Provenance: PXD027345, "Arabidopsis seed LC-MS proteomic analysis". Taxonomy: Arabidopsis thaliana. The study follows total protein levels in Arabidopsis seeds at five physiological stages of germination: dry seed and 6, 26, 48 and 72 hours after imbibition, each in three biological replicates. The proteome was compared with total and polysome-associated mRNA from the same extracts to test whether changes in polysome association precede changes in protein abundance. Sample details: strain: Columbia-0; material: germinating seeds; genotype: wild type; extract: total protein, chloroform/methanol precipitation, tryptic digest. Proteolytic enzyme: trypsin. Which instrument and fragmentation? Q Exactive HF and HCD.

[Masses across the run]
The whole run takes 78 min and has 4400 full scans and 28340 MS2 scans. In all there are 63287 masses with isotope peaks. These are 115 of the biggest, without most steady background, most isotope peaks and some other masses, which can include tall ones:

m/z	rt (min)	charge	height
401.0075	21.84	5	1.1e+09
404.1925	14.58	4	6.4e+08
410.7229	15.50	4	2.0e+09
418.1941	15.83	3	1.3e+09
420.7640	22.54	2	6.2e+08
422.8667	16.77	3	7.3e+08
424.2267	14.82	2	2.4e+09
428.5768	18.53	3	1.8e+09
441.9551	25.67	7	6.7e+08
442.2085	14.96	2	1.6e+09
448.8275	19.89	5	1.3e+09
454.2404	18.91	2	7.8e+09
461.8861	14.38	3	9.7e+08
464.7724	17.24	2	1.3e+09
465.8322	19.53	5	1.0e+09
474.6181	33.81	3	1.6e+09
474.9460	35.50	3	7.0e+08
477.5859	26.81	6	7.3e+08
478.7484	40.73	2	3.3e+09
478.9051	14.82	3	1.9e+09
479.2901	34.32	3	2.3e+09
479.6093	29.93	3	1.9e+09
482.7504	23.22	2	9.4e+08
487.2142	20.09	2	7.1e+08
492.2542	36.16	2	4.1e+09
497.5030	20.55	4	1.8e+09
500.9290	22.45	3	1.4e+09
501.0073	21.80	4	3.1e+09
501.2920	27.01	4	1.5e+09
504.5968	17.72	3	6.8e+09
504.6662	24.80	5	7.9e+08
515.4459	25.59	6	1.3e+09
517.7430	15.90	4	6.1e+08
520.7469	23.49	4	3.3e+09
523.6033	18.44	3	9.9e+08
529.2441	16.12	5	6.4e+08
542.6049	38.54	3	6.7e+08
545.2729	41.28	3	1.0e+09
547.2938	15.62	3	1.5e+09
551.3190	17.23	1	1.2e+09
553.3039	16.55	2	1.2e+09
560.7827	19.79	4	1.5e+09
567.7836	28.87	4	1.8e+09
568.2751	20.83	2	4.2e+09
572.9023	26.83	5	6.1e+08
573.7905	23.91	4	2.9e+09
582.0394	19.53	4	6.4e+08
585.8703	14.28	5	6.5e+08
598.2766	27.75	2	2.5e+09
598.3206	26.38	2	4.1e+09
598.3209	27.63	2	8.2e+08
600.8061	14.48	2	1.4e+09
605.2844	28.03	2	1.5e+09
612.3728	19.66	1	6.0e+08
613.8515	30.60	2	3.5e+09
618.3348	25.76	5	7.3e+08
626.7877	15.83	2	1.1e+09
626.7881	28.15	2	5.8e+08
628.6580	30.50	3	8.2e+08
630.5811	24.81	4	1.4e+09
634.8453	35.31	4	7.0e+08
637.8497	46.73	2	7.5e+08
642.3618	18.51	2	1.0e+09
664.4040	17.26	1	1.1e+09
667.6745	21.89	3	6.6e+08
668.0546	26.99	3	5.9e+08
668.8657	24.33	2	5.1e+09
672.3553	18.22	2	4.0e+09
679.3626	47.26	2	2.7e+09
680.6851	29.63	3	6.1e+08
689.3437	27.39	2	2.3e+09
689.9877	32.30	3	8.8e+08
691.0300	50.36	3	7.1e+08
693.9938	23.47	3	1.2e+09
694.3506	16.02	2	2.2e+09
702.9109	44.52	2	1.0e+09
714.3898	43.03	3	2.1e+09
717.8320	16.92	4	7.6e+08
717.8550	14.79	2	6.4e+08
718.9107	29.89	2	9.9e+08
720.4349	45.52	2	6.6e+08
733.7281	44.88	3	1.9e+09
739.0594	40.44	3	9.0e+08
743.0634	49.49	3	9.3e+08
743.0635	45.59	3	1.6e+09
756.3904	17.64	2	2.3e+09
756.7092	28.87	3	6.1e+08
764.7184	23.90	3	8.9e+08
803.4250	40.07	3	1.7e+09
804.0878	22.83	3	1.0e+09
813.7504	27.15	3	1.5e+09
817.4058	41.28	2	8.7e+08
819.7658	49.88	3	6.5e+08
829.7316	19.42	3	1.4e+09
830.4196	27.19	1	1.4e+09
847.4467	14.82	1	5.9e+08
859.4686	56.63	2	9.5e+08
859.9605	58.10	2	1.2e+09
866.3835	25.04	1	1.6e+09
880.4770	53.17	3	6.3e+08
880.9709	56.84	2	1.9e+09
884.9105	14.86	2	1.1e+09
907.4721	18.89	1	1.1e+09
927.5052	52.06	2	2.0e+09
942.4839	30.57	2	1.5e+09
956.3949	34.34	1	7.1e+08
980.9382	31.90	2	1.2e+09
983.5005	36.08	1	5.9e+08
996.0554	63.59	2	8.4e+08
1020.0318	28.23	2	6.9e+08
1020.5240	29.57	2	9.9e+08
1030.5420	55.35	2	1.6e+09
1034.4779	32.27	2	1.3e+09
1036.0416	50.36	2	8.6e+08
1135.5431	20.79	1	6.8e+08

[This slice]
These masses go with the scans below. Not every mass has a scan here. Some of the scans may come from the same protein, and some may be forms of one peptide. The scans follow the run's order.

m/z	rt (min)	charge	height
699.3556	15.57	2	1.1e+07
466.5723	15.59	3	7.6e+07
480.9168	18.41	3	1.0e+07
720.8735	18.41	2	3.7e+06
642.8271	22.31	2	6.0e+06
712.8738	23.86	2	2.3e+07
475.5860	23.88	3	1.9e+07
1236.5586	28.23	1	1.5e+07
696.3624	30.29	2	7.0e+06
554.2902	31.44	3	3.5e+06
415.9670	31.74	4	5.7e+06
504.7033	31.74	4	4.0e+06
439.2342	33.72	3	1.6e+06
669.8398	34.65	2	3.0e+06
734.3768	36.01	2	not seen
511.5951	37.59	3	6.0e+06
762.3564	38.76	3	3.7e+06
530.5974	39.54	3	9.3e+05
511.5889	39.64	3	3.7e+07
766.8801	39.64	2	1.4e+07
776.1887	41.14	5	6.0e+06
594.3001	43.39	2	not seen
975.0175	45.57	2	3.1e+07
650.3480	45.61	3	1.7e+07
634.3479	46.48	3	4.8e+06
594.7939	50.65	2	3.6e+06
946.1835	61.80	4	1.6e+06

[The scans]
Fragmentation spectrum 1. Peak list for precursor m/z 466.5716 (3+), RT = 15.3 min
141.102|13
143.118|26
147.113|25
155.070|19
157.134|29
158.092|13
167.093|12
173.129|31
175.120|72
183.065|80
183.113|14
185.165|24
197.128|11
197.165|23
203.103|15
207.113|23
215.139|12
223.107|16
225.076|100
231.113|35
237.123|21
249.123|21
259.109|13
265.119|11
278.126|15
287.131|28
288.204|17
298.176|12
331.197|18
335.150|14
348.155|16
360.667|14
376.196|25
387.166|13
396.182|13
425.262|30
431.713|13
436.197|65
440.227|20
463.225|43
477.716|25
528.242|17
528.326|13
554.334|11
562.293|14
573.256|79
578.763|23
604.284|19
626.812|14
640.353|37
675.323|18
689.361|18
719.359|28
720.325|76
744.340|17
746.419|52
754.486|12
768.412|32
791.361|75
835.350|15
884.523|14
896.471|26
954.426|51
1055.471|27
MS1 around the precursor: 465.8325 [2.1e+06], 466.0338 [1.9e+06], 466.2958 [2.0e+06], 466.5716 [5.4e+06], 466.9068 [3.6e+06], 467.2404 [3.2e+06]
Putative peptide: KLTTYAFHTC(cam)R [confident, 99%]
Peak annotations:
ion	m/z
y1-NH3	158.092
y1	175.120
y4-H2O++	278.126
y4++	287.131
y2	335.150
y5++	360.667
y6++	396.182
y3	436.197
y7++	477.716
y8++	528.242
y4	573.256
y9++	578.763
y5	720.325
y6	791.361
y7	954.426
y8	1055.471

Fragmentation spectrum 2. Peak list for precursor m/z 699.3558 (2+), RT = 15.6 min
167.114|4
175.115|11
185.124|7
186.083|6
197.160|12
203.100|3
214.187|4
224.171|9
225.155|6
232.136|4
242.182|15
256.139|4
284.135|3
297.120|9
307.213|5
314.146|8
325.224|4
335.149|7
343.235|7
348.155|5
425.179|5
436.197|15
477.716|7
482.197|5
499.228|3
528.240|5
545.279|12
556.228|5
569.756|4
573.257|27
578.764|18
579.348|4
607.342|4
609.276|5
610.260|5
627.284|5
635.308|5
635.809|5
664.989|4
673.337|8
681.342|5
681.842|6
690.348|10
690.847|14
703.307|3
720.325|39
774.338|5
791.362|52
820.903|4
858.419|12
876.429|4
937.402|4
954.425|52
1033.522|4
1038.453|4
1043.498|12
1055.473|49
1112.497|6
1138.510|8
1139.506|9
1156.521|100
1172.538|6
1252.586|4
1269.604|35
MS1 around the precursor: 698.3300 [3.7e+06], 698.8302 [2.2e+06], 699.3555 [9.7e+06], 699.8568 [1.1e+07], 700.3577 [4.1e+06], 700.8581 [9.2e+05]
The same neutral mass as scan 1, in a different charge state and at about the same time. Shared peaks include scan 1's y4, y5, y6, y7, y7++, y8, y8++ and y9++.
Putative peptide: KLTTYAFHTC(cam)R [confident, 99%]
Peak annotations:
ion	m/z
b3-H2O	325.224
y2	335.149
b3	343.235
y3	436.197
y7++	477.716
y8++	528.240
y4-NH3	556.228
y9-H2O++	569.756
y4	573.257
y9++	578.764
a5	579.348
b5	607.342
y10++	635.308
y10++ 13C	635.809
parent-H2O++	690.348
parent-NH3++	690.847
y5	720.325
y6-NH3	774.338
y6	791.362
y7-NH3	937.402
y7	954.425
y8-NH3	1038.453
y8	1055.473
y9-H2O	1138.510
y9-H2O 13C	1139.506
y9	1156.521
y10-NH3	1252.586
y10	1269.604

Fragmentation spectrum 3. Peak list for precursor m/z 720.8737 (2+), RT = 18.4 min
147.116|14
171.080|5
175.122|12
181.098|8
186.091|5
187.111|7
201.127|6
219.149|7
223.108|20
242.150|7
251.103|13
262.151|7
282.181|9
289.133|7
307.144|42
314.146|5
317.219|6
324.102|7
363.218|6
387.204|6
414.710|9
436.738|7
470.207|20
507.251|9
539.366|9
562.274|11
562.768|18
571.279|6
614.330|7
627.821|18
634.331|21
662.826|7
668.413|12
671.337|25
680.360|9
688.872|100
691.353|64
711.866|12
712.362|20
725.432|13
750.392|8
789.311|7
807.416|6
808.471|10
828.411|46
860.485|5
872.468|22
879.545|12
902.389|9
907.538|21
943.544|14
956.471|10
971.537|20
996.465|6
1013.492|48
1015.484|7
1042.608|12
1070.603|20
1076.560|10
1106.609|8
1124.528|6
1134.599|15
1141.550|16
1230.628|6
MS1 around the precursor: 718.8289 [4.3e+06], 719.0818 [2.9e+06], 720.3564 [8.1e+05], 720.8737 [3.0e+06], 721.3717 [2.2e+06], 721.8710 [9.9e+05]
Putative peptide: RLVAVEGM(ox)VYC(cam)K [confident, 99%]
Peak annotations:
ion	m/z
y1	147.116
y2-H2O	289.133
y2	307.144
b7++	363.218
b8++	436.738
y3	470.207
b5	539.366
b6	668.413
parent-CH4SO++	688.872
parent-H2O++	711.866
parent-NH3++	712.362
b7	725.432
b8-CH4SO	808.471
b8	872.468
b9-CH4SO	907.538
a9	943.544
b9	971.537
b10-CH4SO	1070.603
a10	1106.609
b10	1134.599
b11-CH4SO	1230.628

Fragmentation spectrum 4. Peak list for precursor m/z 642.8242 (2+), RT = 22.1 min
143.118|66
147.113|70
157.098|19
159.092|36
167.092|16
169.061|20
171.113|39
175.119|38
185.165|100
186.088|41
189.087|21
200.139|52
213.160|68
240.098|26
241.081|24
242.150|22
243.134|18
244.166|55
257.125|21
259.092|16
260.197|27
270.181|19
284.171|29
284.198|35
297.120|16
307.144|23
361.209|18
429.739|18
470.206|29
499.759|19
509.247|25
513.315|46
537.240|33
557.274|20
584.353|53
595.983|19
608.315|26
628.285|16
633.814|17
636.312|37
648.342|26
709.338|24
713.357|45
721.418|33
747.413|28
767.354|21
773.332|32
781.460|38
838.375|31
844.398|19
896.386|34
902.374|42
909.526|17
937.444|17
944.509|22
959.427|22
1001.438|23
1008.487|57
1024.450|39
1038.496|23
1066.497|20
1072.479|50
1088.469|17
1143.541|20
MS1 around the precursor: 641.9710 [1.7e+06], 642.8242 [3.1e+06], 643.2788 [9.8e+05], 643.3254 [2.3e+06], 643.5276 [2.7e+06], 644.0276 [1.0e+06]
Against scan 3, this peptide measures about 156.10 Da lighter. The peaks in common include scan 3's y1, y2 and y3.
Putative peptide: LVAVEGM(ox)VYC(cam)K [confident, 99%]
Peak annotations:
ion	m/z
y1	147.113
a2	185.165
b2	213.160
internal VAV	270.181
b3	284.198
y2	307.144
y3	470.206
parent-H2O++	633.814
y6-CH4SO	709.338
y6	773.332
y7-CH4SO	838.375
y7	902.374
y8-CH4SO	937.444
y8	1001.438
y9-CH4SO	1008.487
y9	1072.479

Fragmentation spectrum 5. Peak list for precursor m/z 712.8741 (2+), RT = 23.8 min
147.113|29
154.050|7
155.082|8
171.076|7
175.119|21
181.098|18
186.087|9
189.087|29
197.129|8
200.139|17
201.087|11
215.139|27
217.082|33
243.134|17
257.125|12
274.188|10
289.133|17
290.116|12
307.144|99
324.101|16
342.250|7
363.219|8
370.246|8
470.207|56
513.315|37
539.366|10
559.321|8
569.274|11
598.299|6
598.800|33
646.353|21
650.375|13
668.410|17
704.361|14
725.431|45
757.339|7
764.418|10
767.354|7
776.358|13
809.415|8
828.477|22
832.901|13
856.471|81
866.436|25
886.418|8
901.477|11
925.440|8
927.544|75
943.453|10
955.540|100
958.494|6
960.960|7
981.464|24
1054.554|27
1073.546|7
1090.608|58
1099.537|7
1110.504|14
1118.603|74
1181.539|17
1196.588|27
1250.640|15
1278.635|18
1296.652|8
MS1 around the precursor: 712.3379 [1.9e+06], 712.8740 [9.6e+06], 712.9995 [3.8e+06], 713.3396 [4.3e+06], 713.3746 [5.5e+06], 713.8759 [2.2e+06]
Compared with scan 3, this peptide measures about 16.00 Da lighter. Recurring here: that scan's b5, b6, b7, b7++, y1, y2 and y3. Shifted by that mass: scan 3's b8 to 856.471, b9 to 955.540, b10 to 1118.603.
Putative peptide: RLVAVEGMVYC(cam)K [confident, 99%]
Peak annotations:
ion	m/z
y1	147.113
y2-H2O	289.133
y2-NH3	290.116
y2	307.144
internal YC(cam)	324.101
b7++	363.219
y3	470.207
b5	539.366
y4	569.274
b6	668.410
parent-NH3++	704.361
b7	725.431
y6	757.339
a8	828.477
b8	856.471
a9	927.544
b9	955.540
a10	1090.608
b10	1118.603
a11	1250.640
b11	1278.635

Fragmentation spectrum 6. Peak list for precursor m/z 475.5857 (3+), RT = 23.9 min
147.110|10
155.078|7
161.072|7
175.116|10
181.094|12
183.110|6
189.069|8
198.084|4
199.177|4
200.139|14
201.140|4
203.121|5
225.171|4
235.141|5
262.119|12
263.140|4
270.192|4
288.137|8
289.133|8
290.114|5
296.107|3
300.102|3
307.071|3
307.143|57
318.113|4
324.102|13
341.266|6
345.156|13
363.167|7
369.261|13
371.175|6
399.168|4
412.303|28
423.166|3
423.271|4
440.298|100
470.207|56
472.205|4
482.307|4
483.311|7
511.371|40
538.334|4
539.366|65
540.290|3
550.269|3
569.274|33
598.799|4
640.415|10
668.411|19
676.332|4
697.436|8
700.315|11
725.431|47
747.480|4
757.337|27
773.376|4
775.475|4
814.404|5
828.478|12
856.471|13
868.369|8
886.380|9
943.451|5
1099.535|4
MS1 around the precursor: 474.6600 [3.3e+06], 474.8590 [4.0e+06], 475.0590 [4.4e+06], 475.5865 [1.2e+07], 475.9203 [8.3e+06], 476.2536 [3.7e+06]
Same neutral mass as scan 5, at another charge and at about the same time. Recurring here: that scan's b5, b6, b7, b8, y2, y3, y4 and y6.
Putative peptide: RLVAVEGMVYC(cam)K [confident, 99%]
Peak annotations:
ion	m/z
internal GM	189.069
internal VY	263.140
b2	270.192
internal GMV	288.137
y2-H2O	289.133
y2-NH3	290.114
internal YC(cam)-CO	296.107
internal EGM-H2O	300.102
y2	307.143
internal EGM	318.113
internal YC(cam)	324.102
a3	341.266
b3	369.261
a4	412.303
b4-NH3	423.271
b4	440.298
y3	470.207
a5	511.371
b5	539.366
y4	569.274
a6	640.415
b6	668.411
a7	697.436
y5	700.315
b7	725.431
y6	757.337
a8	828.478
b8	856.471
y7-H2O	868.369
y7	886.380

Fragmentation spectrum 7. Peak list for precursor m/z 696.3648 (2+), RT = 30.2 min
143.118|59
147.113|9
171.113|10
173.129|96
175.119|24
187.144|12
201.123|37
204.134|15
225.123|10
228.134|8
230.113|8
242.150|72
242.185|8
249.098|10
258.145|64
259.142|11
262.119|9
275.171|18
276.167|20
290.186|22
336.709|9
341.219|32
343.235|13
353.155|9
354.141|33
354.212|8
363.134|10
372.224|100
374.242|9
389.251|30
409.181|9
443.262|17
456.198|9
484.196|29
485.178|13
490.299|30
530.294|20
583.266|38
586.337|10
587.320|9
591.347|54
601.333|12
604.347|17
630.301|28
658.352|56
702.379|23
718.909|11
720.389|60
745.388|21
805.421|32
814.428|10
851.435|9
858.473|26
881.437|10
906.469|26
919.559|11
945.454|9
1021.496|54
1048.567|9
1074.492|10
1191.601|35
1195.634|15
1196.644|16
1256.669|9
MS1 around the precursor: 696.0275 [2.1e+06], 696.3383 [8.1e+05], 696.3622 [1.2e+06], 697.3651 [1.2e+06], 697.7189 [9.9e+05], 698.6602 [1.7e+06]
Putative peptide: SIGIDTFGASAPAGK [confident, 99%]
Peak annotations:
ion	m/z
y1	147.113
a2	173.129
b2	201.123
y2	204.134
internal ASA	230.113
b3	258.145
y3	275.171
y4-H2O	354.212
y4	372.224
y5	443.262
y6	530.294
y7	601.333
y8	658.352
y9	805.421
y10	906.469
y11	1021.496
y13	1191.601

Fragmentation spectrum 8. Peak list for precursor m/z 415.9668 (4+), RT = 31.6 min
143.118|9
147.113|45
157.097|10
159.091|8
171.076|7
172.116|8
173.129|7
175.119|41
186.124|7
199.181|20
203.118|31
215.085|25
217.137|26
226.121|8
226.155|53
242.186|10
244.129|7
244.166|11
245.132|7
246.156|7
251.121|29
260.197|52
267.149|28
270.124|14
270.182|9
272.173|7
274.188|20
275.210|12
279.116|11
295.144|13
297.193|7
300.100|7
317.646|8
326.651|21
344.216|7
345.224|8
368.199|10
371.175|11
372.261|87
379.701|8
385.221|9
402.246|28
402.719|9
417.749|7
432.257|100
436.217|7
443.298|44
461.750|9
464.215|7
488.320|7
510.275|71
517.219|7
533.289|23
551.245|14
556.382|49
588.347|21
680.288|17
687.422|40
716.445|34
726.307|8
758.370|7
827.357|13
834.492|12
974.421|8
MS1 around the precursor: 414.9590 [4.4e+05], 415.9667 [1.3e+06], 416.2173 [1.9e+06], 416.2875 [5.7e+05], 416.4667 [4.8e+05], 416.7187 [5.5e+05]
Putative peptide: TDKN(deam)GYFFMLAPKK [fairly confident, 95%]
Peak annotations:
ion	m/z
y1	147.113
y5-NH3++	270.182
y2	275.210
internal APK	297.193
y6++	344.216
y3	372.261
y7++	417.749
y4	443.298
internal KN(deam)GY	464.215
y5	556.382
b6	680.288
y6	687.422
b7	827.357
y7	834.492
b8	974.421

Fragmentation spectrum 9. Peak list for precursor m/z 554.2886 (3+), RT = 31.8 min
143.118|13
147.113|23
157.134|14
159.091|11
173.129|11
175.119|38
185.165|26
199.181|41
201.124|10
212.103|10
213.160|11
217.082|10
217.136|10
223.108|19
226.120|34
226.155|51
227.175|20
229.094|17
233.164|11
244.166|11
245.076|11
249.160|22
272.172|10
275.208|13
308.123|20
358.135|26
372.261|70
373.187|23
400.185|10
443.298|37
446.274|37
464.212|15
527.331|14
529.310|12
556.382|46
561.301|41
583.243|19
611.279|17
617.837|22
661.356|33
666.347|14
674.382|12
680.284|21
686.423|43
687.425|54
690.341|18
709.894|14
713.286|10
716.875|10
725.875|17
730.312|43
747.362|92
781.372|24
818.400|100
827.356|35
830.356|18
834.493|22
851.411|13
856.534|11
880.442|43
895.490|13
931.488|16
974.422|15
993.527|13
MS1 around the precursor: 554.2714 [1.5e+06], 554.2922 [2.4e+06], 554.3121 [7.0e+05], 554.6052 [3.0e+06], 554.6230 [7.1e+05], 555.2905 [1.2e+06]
The same neutral mass as scan 8, at another charge and at about the same time. Recurring here: scan 8's b8, y1, y2, y3, y4, y5, y6 and y7.
Putative peptide: TDKN(deam)GYFFMLAPKK [fairly confident, 95%]
Peak annotations:
ion	m/z
y1	147.113
b2	217.082
y2	275.208
y3	372.261
y4	443.298
internal KN(deam)GY	464.212
y5	556.382
b6	680.284
y6	687.425
b7	827.356
y7	834.493
b8	974.422

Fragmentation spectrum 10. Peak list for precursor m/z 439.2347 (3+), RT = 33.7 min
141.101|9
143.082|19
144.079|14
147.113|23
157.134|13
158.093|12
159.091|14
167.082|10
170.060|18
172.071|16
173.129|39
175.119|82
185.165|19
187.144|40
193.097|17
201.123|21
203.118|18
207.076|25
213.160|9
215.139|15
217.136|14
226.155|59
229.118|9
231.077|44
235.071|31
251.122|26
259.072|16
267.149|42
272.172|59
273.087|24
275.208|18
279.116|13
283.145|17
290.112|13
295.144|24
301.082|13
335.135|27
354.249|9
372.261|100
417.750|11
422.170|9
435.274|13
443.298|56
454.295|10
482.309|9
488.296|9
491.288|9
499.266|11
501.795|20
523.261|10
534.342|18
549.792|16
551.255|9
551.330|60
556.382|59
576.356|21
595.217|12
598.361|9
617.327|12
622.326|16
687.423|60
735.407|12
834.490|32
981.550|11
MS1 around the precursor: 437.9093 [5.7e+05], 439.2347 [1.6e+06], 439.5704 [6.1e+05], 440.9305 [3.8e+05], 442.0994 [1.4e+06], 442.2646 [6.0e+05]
Relative to scan 8, the neutral mass is about 345.16 Da lighter. Shared peaks include scan 8's y1, y2, y3, y4, y5, y6, y7 and y7++. Moved by the same mass: scan 8's b6 to 335.135 (b3 here).
Putative peptide: NGYFFMLAPKK [confident, 99%]
Peak annotations:
ion	m/z
a2	144.079
y1	147.113
b2	172.071
y2	275.208
b3	335.135
y3-H2O	354.249
y3	372.261
y7++	417.750
y4	443.298
y8++	491.288
y5	556.382
y6	687.423
y7	834.490

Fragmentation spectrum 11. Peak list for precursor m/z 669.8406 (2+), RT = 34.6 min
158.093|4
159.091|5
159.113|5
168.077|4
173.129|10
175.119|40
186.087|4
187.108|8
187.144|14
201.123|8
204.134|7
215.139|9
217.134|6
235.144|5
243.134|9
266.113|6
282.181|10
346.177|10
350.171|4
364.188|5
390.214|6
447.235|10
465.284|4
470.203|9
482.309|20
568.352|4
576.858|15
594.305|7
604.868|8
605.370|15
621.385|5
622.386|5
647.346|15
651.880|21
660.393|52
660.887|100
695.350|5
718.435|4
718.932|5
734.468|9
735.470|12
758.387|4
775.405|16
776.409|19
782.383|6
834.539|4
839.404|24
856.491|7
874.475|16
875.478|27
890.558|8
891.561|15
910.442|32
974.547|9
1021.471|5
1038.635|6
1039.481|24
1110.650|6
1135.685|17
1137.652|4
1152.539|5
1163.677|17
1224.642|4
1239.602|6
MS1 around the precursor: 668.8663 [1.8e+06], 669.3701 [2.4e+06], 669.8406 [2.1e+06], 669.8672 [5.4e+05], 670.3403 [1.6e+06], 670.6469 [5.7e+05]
Putative peptide: VSIEAGSTFGWGK [confident, 99%]
Peak annotations:
ion	m/z
imm. W	159.091
a2	159.113
b2	187.108
y2	204.134
b3-H2O	282.181
y3	390.214
y4	447.235
y5	594.305
y6	695.350
y7	782.383
y8	839.404
y9	910.442
y10-H2O	1021.471
y10	1039.481
y12	1239.602
Probable co-eluting peptide: ISYVVQGTGISGR/2 at m/z 668.87, with y1 175.119, b2 201.123, b3 364.188, y7 647.346, y8 775.405, y9 874.475

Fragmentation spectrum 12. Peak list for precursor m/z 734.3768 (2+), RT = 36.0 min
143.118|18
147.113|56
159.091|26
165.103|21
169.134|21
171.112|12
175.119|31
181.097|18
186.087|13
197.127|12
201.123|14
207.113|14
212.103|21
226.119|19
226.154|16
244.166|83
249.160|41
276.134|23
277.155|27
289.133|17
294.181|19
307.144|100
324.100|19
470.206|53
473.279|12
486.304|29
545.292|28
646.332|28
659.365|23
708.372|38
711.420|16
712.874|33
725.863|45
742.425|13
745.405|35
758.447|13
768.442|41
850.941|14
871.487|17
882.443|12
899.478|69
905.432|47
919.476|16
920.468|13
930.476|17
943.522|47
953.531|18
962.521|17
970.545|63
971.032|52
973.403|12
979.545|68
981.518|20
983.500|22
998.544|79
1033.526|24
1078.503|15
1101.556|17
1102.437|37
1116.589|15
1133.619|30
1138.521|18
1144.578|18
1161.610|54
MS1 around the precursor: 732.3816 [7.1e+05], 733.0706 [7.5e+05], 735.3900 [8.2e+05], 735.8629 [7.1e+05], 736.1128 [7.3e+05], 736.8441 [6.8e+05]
Putative peptide: (carb)-RLVAVEGMVYC(cam)K [doubtful, 25%]
Peak annotations:
ion	m/z
y1	147.113
y2-H2O	289.133
y2	307.144
y3	470.206
b6	711.420
parent-NH3++	725.863
b7	768.442
a8	871.487
b8-NH3	882.443
b8	899.478
a9	970.545
b9-NH3	981.518
b9	998.544
a10	1133.619
y10-NH3	1138.521
b10-NH3	1144.578
b10	1161.610

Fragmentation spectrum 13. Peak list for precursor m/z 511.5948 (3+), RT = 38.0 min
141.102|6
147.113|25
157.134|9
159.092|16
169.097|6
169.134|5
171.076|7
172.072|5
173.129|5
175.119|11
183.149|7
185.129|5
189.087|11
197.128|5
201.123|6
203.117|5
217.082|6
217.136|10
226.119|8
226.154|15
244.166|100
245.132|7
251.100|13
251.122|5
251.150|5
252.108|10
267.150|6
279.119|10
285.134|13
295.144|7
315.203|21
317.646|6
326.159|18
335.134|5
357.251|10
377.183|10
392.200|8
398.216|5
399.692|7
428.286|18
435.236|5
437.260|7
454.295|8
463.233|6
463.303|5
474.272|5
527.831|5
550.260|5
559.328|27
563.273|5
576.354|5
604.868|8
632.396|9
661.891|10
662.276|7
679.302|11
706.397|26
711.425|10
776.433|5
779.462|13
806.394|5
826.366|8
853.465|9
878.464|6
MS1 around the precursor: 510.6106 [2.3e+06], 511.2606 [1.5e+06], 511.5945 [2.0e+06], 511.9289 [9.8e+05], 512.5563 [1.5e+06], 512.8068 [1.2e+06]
Putative peptide: TDKNGYFFMLAPK with an M+1 precursor [confident, 99%]
Peak annotations:
ion	m/z
internal AP-CO	141.102
y1	147.113
internal LA-CO	157.134
internal AP	169.097
internal NG	172.072
internal LA	185.129
a2	189.087
b2	217.082
internal ML-CO	217.136
y2-H2O	226.154
y2	244.166
internal ML	245.132
internal FF-CO	267.150
internal FF	295.144
y3	315.203
internal NGY	335.134
internal FML	392.200
y4	428.286
internal KNGY	463.233
y5	559.328
b6-NH3	662.276
b6	679.302
y6	706.397
b7	826.366
y7	853.465

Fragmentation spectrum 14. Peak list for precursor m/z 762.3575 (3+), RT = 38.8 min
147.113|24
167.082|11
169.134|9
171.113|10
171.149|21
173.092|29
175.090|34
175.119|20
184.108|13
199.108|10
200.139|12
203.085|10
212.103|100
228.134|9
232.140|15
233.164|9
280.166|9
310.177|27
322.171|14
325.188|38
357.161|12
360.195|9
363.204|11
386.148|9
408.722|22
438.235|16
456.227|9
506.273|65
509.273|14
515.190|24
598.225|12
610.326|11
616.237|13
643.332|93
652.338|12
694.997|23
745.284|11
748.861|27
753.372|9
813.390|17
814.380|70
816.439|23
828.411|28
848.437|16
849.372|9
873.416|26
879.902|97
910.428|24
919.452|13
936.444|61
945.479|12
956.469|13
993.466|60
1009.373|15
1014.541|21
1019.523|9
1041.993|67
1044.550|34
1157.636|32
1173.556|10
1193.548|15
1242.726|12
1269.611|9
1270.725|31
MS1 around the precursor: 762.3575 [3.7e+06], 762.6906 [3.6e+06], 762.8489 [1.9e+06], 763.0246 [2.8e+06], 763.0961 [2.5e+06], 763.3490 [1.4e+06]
Putative peptide: AMPNIMMFRPADGNETAGAYK [confident, 99%]
Peak annotations:
ion	m/z
y1	147.113
a2	175.090
b2	203.085
y2	310.177
internal PNI	325.188
y3-H2O	363.204
y4	438.235
internal MPNI	456.227
y5	509.273
y6	610.326
y19+++	694.997
y14++	748.861
y15++	814.380
y16++	879.902
y9	910.428
y17++	936.444
y18++	993.466
y19++	1041.993
y12	1193.548
Probable co-eluting peptide: VVPGC(cam)AETFMDSQPMQGQQQGQPWQGR/4 at m/z 762.60, with y1 175.119, y2 232.140, y5 643.332, y7 828.411, y8 956.469, y11 1269.611

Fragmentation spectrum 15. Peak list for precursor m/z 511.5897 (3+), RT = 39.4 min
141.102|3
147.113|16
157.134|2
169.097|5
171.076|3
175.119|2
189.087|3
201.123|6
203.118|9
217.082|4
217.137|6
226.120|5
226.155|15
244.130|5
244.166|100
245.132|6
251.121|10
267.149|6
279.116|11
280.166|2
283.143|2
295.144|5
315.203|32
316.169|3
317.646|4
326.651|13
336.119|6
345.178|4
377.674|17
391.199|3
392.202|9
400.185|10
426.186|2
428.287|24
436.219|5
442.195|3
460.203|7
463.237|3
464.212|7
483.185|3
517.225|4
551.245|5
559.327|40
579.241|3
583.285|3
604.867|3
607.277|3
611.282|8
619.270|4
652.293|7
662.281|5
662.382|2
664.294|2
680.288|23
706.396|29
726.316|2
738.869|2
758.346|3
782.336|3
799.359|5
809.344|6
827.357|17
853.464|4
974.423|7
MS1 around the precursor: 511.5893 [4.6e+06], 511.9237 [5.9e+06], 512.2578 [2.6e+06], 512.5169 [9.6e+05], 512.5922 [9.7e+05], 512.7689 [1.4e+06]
Compared with scan 8, the neutral mass is about 128.09 Da lighter. Shared peaks include scan 8's b6, b7, b8 and y1. Shifted by that mass, divided by the ion's charge: scan 8's y3 to 244.166 (y2 here), y4 to 315.203 (y3 here), y5 to 428.287 (y4 here), y6 to 559.327 (y5 here), y6++ to 280.166 (y5++ here).
Putative peptide: TDKN(deam)GYFFMLAPK [confident, 99%]
Peak annotations:
ion	m/z
internal AP-CO	141.102
y1	147.113
internal AP	169.097
a2	189.087
b2	217.082
internal ML-CO	217.137
y2-H2O	226.155
internal DK	244.130
y2	244.166
internal ML	245.132
internal FM-CO	251.121
internal FF-CO	267.149
internal FM	279.116
y5++	280.166
internal FF	295.144
y3	315.203
internal MLA	316.169
internal N(deam)GY	336.119
b3	345.178
internal FML	392.202
internal FFM	426.186
y4	428.287
b4-H2O	442.195
b4	460.203
internal FMLA	463.237
internal KN(deam)GY	464.212
internal N(deam)GYF	483.185
b5	517.225
y5	559.327
a6	652.293
b6-H2O	662.281
b6	680.288
y6	706.396
a7	799.359
b7-H2O	809.344
b7	827.357
y7	853.464
b8	974.423

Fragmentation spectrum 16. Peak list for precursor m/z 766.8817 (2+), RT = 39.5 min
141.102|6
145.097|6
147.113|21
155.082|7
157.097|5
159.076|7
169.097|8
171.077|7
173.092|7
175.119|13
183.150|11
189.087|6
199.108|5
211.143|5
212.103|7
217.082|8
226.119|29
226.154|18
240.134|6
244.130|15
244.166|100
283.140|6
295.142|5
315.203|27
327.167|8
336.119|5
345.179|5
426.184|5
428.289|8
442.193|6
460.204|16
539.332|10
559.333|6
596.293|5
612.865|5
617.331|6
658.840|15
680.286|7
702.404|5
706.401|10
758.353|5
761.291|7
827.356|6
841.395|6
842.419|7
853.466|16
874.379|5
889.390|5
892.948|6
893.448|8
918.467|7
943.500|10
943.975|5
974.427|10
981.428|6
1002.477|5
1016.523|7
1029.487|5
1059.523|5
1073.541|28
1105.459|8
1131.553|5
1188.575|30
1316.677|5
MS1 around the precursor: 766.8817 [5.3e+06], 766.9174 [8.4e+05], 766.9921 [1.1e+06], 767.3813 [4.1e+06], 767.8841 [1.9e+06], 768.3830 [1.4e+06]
The same neutral mass as scan 15, at another charge and at about the same time. Shared peaks include that scan's b8, y1, y2, y3, y4, y5, y6 and y7.
Putative peptide: TDKN(deam)GYFFMLAPK [confident, 99%]
Peak annotations:
ion	m/z
internal AP-CO	141.102
y1	147.113
internal AP	169.097
a2	189.087
b2	217.082
y2-H2O	226.154
internal DK	244.130
y2	244.166
internal FF	295.142
y3	315.203
b3-H2O	327.167
internal N(deam)GY	336.119
b3	345.179
internal FFM	426.184
y4	428.289
b4-H2O	442.193
b4	460.204
y5	559.333
y11++	658.840
b6	680.286
y6	706.401
b7	827.356
y7	853.466
b8	974.427
y8	1016.523
y9	1073.541
b9	1105.459
y10	1188.575
y11	1316.677

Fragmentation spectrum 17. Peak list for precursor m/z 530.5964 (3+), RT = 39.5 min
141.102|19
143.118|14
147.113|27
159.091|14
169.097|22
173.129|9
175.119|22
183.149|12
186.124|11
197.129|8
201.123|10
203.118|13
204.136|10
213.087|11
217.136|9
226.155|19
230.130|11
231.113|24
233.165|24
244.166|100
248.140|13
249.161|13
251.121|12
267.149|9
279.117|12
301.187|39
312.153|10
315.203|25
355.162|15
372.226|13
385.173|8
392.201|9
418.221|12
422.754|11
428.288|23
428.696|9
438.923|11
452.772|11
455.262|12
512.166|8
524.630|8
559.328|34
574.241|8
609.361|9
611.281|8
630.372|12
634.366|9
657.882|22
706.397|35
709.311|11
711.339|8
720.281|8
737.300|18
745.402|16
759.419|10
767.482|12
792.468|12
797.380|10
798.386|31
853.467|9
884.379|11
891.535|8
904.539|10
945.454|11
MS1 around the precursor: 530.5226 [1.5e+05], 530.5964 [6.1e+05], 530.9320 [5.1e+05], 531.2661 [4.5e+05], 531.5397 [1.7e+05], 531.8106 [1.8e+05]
Relative to scan 16, this peptide measures about 57.02 Da heavier. Recurring here: that scan's y1, y2, y3, y4, y5, y6 and y7. Shifted by that mass: that scan's b7 to 884.379.
Putative peptide: TDK(cm)NGYFFMLAPK [leaning, 70%]
Peak annotations:
ion	m/z
y1	147.113
y2-H2O	226.155
y2	244.166
b5-NH3++	279.117
y3	315.203
b3-H2O	385.173
internal FML	392.201
y4	428.288
y5	559.328
b5	574.241
y6	706.397
b6-NH3	720.281
y7	853.467
b7	884.379

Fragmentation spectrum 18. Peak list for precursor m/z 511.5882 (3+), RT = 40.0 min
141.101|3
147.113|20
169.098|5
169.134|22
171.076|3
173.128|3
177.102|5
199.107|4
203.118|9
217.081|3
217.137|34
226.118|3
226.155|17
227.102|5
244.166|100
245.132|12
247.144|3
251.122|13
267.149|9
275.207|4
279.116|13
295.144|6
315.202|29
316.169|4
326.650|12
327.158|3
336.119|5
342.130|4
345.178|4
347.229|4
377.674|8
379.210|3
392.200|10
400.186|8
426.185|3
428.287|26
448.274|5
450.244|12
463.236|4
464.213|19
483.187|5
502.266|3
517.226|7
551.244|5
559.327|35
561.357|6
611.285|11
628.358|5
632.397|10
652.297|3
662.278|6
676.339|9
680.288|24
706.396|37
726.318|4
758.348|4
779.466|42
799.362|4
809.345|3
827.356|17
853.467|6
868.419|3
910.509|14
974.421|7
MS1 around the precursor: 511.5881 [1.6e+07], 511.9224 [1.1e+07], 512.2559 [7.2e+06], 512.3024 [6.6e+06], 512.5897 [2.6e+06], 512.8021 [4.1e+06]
Same precursor as scan 15. Recurring here: that scan's b8, y1, y2, y3, y4, y5, y6 and y7.
Putative peptide: TDKN(deam)GYFFMLAPK [fairly confident, 95%]
Peak annotations:
ion	m/z
internal AP-CO	141.101
y1	147.113
internal AP	169.098
b2	217.081
internal ML-CO	217.137
y2-H2O	226.155
y2	244.166
internal ML	245.132
internal FM-CO	251.122
internal FF-CO	267.149
internal FM	279.116
internal FF	295.144
y3	315.202
internal MLA	316.169
internal N(deam)GY	336.119
b3	345.178
internal FML	392.200
internal FFM	426.185
y4	428.287
internal FMLA	463.236
internal KN(deam)GY	464.213
internal N(deam)GYF	483.187
b5	517.226
y5	559.327
a6	652.297
b6-H2O	662.278
b6	680.288
y6	706.396
a7	799.362
b7-H2O	809.345
b7	827.356
y7	853.467
b8	974.421

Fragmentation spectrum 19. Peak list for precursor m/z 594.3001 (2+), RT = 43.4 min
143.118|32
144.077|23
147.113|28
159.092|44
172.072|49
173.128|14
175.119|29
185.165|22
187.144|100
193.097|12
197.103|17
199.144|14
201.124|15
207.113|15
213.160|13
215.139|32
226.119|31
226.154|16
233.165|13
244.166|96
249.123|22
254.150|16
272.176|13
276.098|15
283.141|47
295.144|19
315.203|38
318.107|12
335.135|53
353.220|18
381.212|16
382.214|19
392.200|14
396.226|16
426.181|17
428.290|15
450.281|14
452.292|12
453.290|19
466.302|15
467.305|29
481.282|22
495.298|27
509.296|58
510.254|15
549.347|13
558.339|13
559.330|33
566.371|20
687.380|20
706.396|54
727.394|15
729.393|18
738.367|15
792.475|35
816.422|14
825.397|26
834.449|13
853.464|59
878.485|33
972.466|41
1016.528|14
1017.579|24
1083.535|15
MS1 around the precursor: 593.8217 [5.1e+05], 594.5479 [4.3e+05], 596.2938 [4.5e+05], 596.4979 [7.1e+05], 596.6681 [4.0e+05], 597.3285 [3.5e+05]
Against scan 10, the neutral mass is about 128.10 Da lighter. Shared peaks include scan 10's b2, b3 and y1. Shifted by that mass: scan 10's y3 to 244.166 (y2 here), y4 to 315.203 (y3 here), y5 to 428.290 (y4 here), y6 to 559.330 (y5 here), y7 to 706.396 (y6 here).
Putative peptide: NGYFFMLAPK [confident, 99%]
Peak annotations:
ion	m/z
a2	144.077
y1	147.113
b2	172.072
y2-H2O	226.154
y2	244.166
y3	315.203
b3-NH3	318.107
b3	335.135
internal FML	392.200
y4	428.290
y5	559.330
y6	706.396
y7	853.464
y8	1016.528
Probable co-eluting peptide: TLFSLDSFEK/2 at m/z 593.80, with b2 215.139, y4 510.254, y6 738.367, y7 825.397, y8 972.466

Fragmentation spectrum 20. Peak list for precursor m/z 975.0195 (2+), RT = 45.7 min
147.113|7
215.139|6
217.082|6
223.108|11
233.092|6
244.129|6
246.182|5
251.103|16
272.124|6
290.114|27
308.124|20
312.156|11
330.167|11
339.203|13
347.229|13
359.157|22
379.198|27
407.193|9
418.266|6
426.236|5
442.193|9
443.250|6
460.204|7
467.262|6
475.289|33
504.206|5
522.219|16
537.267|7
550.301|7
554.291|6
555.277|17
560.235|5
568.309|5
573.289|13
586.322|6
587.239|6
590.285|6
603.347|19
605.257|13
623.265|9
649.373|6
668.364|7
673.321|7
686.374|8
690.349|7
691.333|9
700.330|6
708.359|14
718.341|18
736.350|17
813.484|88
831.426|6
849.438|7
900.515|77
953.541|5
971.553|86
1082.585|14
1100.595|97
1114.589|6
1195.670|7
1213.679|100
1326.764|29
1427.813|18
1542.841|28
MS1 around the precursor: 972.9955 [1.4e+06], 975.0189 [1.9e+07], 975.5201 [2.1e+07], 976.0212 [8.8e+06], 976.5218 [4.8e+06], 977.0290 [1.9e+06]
Putative peptide: YSGVDTLLEASPLQGATVK [confident, 99%]
Peak annotations:
ion	m/z
y1	147.113
internal TL	215.139
internal DT	217.082
a2	223.108
b2-H2O	233.092
internal SGV	244.129
y2	246.182
b2	251.103
internal GVD	272.124
b3-H2O	290.114
b3	308.124
internal DTL-H2O	312.156
internal DTL	330.167
internal PLQ	339.203
y3	347.229
internal SGVD	359.157
a4	379.198
b4	407.193
y4	418.266
internal SPLQ	426.236
internal DTLL	443.250
internal PLQGA	467.262
y5	475.289
b5-H2O	504.206
b5	522.219
internal PLQGAT	568.309
y6-NH3	586.322
y6	603.347
b6-H2O	605.257
b6	623.265
a7	708.359
b7-H2O	718.341
b7	736.350
y8	813.484
b8-H2O	831.426
b8	849.438
y9	900.515
y10-H2O	953.541
y10	971.553
y11-H2O	1082.585
y11	1100.595
y12-H2O	1195.670
y12	1213.679
y13	1326.764
y14	1427.813
y15	1542.841

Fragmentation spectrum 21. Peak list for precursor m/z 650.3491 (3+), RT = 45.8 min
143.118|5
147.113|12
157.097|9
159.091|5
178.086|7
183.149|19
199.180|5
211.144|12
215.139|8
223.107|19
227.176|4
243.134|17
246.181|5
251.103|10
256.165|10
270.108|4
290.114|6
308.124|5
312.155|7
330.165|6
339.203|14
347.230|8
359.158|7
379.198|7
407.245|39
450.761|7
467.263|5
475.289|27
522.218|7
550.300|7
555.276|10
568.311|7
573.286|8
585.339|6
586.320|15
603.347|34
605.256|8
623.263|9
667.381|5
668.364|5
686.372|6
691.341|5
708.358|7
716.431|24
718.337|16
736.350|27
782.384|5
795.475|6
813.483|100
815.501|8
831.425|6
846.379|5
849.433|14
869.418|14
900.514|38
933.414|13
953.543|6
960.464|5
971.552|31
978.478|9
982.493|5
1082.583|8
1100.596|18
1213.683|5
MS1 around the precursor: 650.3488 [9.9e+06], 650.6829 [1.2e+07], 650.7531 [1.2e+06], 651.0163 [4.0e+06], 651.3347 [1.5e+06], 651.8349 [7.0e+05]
The same neutral mass as scan 20, at another charge and at about the same time. The peaks in common include scan 20's y3, y5, y6, y8, y9, y10, y11 and y12.
Putative peptide: YSGVDTLLEASPLQGATVK [confident, 99%]
Peak annotations:
ion	m/z
y1	147.113
internal GV	157.097
internal PL-CO	183.149
internal LL-CO	199.180
internal PL	211.144
internal TL	215.139
a2	223.107
internal LL	227.176
internal LE	243.134
y2	246.181
b2	251.103
b3-H2O	290.114
b3	308.124
internal DTL-H2O	312.155
internal DTL	330.165
internal PLQ	339.203
y3	347.230
internal SGVD	359.158
y8++	407.245
y9++	450.761
internal PLQGA	467.263
y5	475.289
b5	522.218
internal PLQGAT	568.311
y6-H2O	585.339
y6-NH3	586.320
y6	603.347
b6-H2O	605.256
b6	623.263
a7	708.358
y7	716.431
b7-H2O	718.337
b7	736.350
y8-H2O	795.475
y8	813.483
b8-H2O	831.425
b8	849.433
y9	900.514
y10-H2O	953.543
b9-H2O	960.464
y10	971.552
b9	978.478
y11-H2O	1082.583
y11	1100.596
y12	1213.683

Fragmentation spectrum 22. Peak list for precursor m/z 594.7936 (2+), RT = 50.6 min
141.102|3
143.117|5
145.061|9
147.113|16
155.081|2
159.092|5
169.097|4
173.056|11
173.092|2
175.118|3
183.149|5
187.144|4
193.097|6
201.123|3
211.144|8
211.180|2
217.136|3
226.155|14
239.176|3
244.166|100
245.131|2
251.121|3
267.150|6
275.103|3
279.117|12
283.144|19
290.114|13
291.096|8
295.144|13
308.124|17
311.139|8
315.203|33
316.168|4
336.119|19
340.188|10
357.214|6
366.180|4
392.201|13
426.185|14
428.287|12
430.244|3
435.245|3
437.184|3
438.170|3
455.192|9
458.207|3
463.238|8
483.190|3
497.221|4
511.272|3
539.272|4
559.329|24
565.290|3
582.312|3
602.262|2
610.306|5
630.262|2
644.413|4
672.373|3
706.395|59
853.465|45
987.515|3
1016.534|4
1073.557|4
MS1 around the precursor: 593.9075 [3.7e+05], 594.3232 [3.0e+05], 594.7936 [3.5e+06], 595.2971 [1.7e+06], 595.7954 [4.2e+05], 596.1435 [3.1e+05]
Compared with scan 19, the neutral mass is about 0.99 Da heavier. Shared peaks include scan 19's y1, y2, y3, y4, y5, y6, y7 and y8. Shifted by that mass: that scan's b2 to 173.056, b3 to 336.119.
Putative peptide: N(deam)GYFFMLAPK [confident, 99%]
Peak annotations:
ion	m/z
internal AP-CO	141.102
a2	145.061
y1	147.113
internal AP	169.097
b2	173.056
internal ML-CO	217.136
y2-H2O	226.155
y2	244.166
internal ML	245.131
internal FM-CO	251.121
internal FF-CO	267.150
internal FM	279.117
internal YF-CO	283.144
internal FF	295.144
a3	308.124
internal YF	311.139
y3	315.203
internal MLA	316.168
b3	336.119
internal FML	392.201
internal FFM	426.185
y4	428.287
a4	455.192
internal YFF	458.207
internal FMLA	463.238
b4	483.190
internal FFML	539.272
y5	559.329
a5	602.262
b5	630.262
y6	706.395
y7	853.465
y8	1016.534
y9	1073.557

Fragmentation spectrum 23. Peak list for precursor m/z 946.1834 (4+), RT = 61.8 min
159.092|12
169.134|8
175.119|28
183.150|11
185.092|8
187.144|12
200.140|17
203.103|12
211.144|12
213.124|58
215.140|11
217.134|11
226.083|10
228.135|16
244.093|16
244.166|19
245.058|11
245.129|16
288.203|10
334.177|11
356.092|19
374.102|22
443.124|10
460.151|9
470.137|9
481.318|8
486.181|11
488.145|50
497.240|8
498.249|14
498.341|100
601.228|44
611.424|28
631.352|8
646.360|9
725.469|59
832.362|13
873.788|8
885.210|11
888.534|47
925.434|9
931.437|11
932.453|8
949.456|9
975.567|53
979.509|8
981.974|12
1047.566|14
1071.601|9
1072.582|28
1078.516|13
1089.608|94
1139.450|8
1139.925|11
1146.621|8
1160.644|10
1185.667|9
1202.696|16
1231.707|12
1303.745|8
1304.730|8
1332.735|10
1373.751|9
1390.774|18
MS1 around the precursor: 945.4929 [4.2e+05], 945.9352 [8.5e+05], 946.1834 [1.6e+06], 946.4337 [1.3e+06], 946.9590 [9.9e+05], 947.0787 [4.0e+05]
Putative peptide: EHGMGAIC(cam)NGIALHSPGFIPYC(cam)ATFFVFTDYMR with an M+2 precursor [tentative, 50%] or EHGMGAIC(cam)N(deam)GIALHSPGFIPYC(cam)ATFFVFTDYMR with an M+1 precursor [doubtful, 10%]
Peak annotations under the best match:
ion	m/z
y1	175.119
y6	832.362
b18++	925.434
y7	931.437
b19++	981.974
y8	1078.516

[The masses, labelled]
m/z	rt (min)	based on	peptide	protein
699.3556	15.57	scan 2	KLTTYAFHTC(cam)R	Pollen Ole e 1 allergen and extensin family protein (A0A178W0Z3)
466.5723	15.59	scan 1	KLTTYAFHTC(cam)R	Pollen Ole e 1 allergen and extensin family protein (A0A178W0Z3)
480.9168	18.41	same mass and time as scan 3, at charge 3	RLVAVEGM(ox)VYC(cam)K	Pollen Ole e 1 allergen and extensin family protein (A0A178W0Z3)
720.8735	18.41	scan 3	RLVAVEGM(ox)VYC(cam)K	Pollen Ole e 1 allergen and extensin family protein (A0A178W0Z3)
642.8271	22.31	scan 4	LVAVEGM(ox)VYC(cam)K	Pollen Ole e 1 allergen and extensin family protein (A0A178W0Z3)
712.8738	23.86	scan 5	RLVAVEGMVYC(cam)K	Pollen Ole e 1 allergen and extensin family protein (A0A178W0Z3)
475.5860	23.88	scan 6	RLVAVEGMVYC(cam)K	Pollen Ole e 1 allergen and extensin family protein (A0A178W0Z3)
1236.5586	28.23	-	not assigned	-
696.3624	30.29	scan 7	SIGIDTFGASAPAGK	TKL-2
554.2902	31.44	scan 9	TDKN(deam)GYFFMLAPKK	Pollen Ole e 1 allergen and extensin family protein (A0A178W0Z3)
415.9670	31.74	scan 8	TDKN(deam)GYFFMLAPKK	Pollen Ole e 1 allergen and extensin family protein (A0A178W0Z3)
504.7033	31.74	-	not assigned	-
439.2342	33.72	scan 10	NGYFFMLAPKK	Pollen Ole e 1 allergen and extensin family protein (A0A178W0Z3)
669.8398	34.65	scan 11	VSIEAGSTFGWGK	TKL-2
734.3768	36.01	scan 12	(carb)-RLVAVEGMVYC(cam)K (only a guess)	Pollen Ole e 1 allergen and extensin family protein (A0A178W0Z3), if the peptide is right
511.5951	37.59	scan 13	TDKNGYFFMLAPK with an M+1 precursor	Pollen Ole e 1 allergen and extensin family protein (A0A178W0Z3)
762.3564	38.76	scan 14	AMPNIMMFRPADGNETAGAYK	TKL-2
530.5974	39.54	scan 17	TDK(cm)NGYFFMLAPK (uncertain)	Pollen Ole e 1 allergen and extensin family protein (A0A178W0Z3), if the peptide is right
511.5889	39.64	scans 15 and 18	TDKN(deam)GYFFMLAPK	Pollen Ole e 1 allergen and extensin family protein (A0A178W0Z3)
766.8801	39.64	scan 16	TDKN(deam)GYFFMLAPK	Pollen Ole e 1 allergen and extensin family protein (A0A178W0Z3)
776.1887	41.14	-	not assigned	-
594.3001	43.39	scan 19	NGYFFMLAPK	Pollen Ole e 1 allergen and extensin family protein (A0A178W0Z3)
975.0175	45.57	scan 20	YSGVDTLLEASPLQGATVK	Pollen Ole e 1 allergen and extensin family protein (A0A178W0Z3)
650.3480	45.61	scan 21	YSGVDTLLEASPLQGATVK	Pollen Ole e 1 allergen and extensin family protein (A0A178W0Z3)
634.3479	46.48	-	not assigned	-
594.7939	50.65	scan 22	N(deam)GYFFMLAPK	Pollen Ole e 1 allergen and extensin family protein (A0A178W0Z3)
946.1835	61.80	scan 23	EHGMGAIC(cam)NGIALHSPGFIPYC(cam)ATFFVFTDYMR with an M+2 precursor (uncertain)	TKL-2, if the peptide is right

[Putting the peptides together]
- Scans 1, 2, 3, 4, 5, 6, 8, 9, 10, 13, 15, 16, 18, 19, 20, 21 and 22: 8 peptides of Pollen Ole e 1 allergen and extensin family protein (At2g34700, A0A178W0Z3). These scans cover residues 44-55, 59-77 and 93-116 of its 175 residues. Scans 12 and 17 may belong here too.
- Scans 7, 11 and 14: 3 peptides of Transketolase-2, chloroplastic (TKL-2, F4IW47). These scans cover residues 562-582, 687-699 and 707-721 of its 741 residues. Scan 23 may belong here too.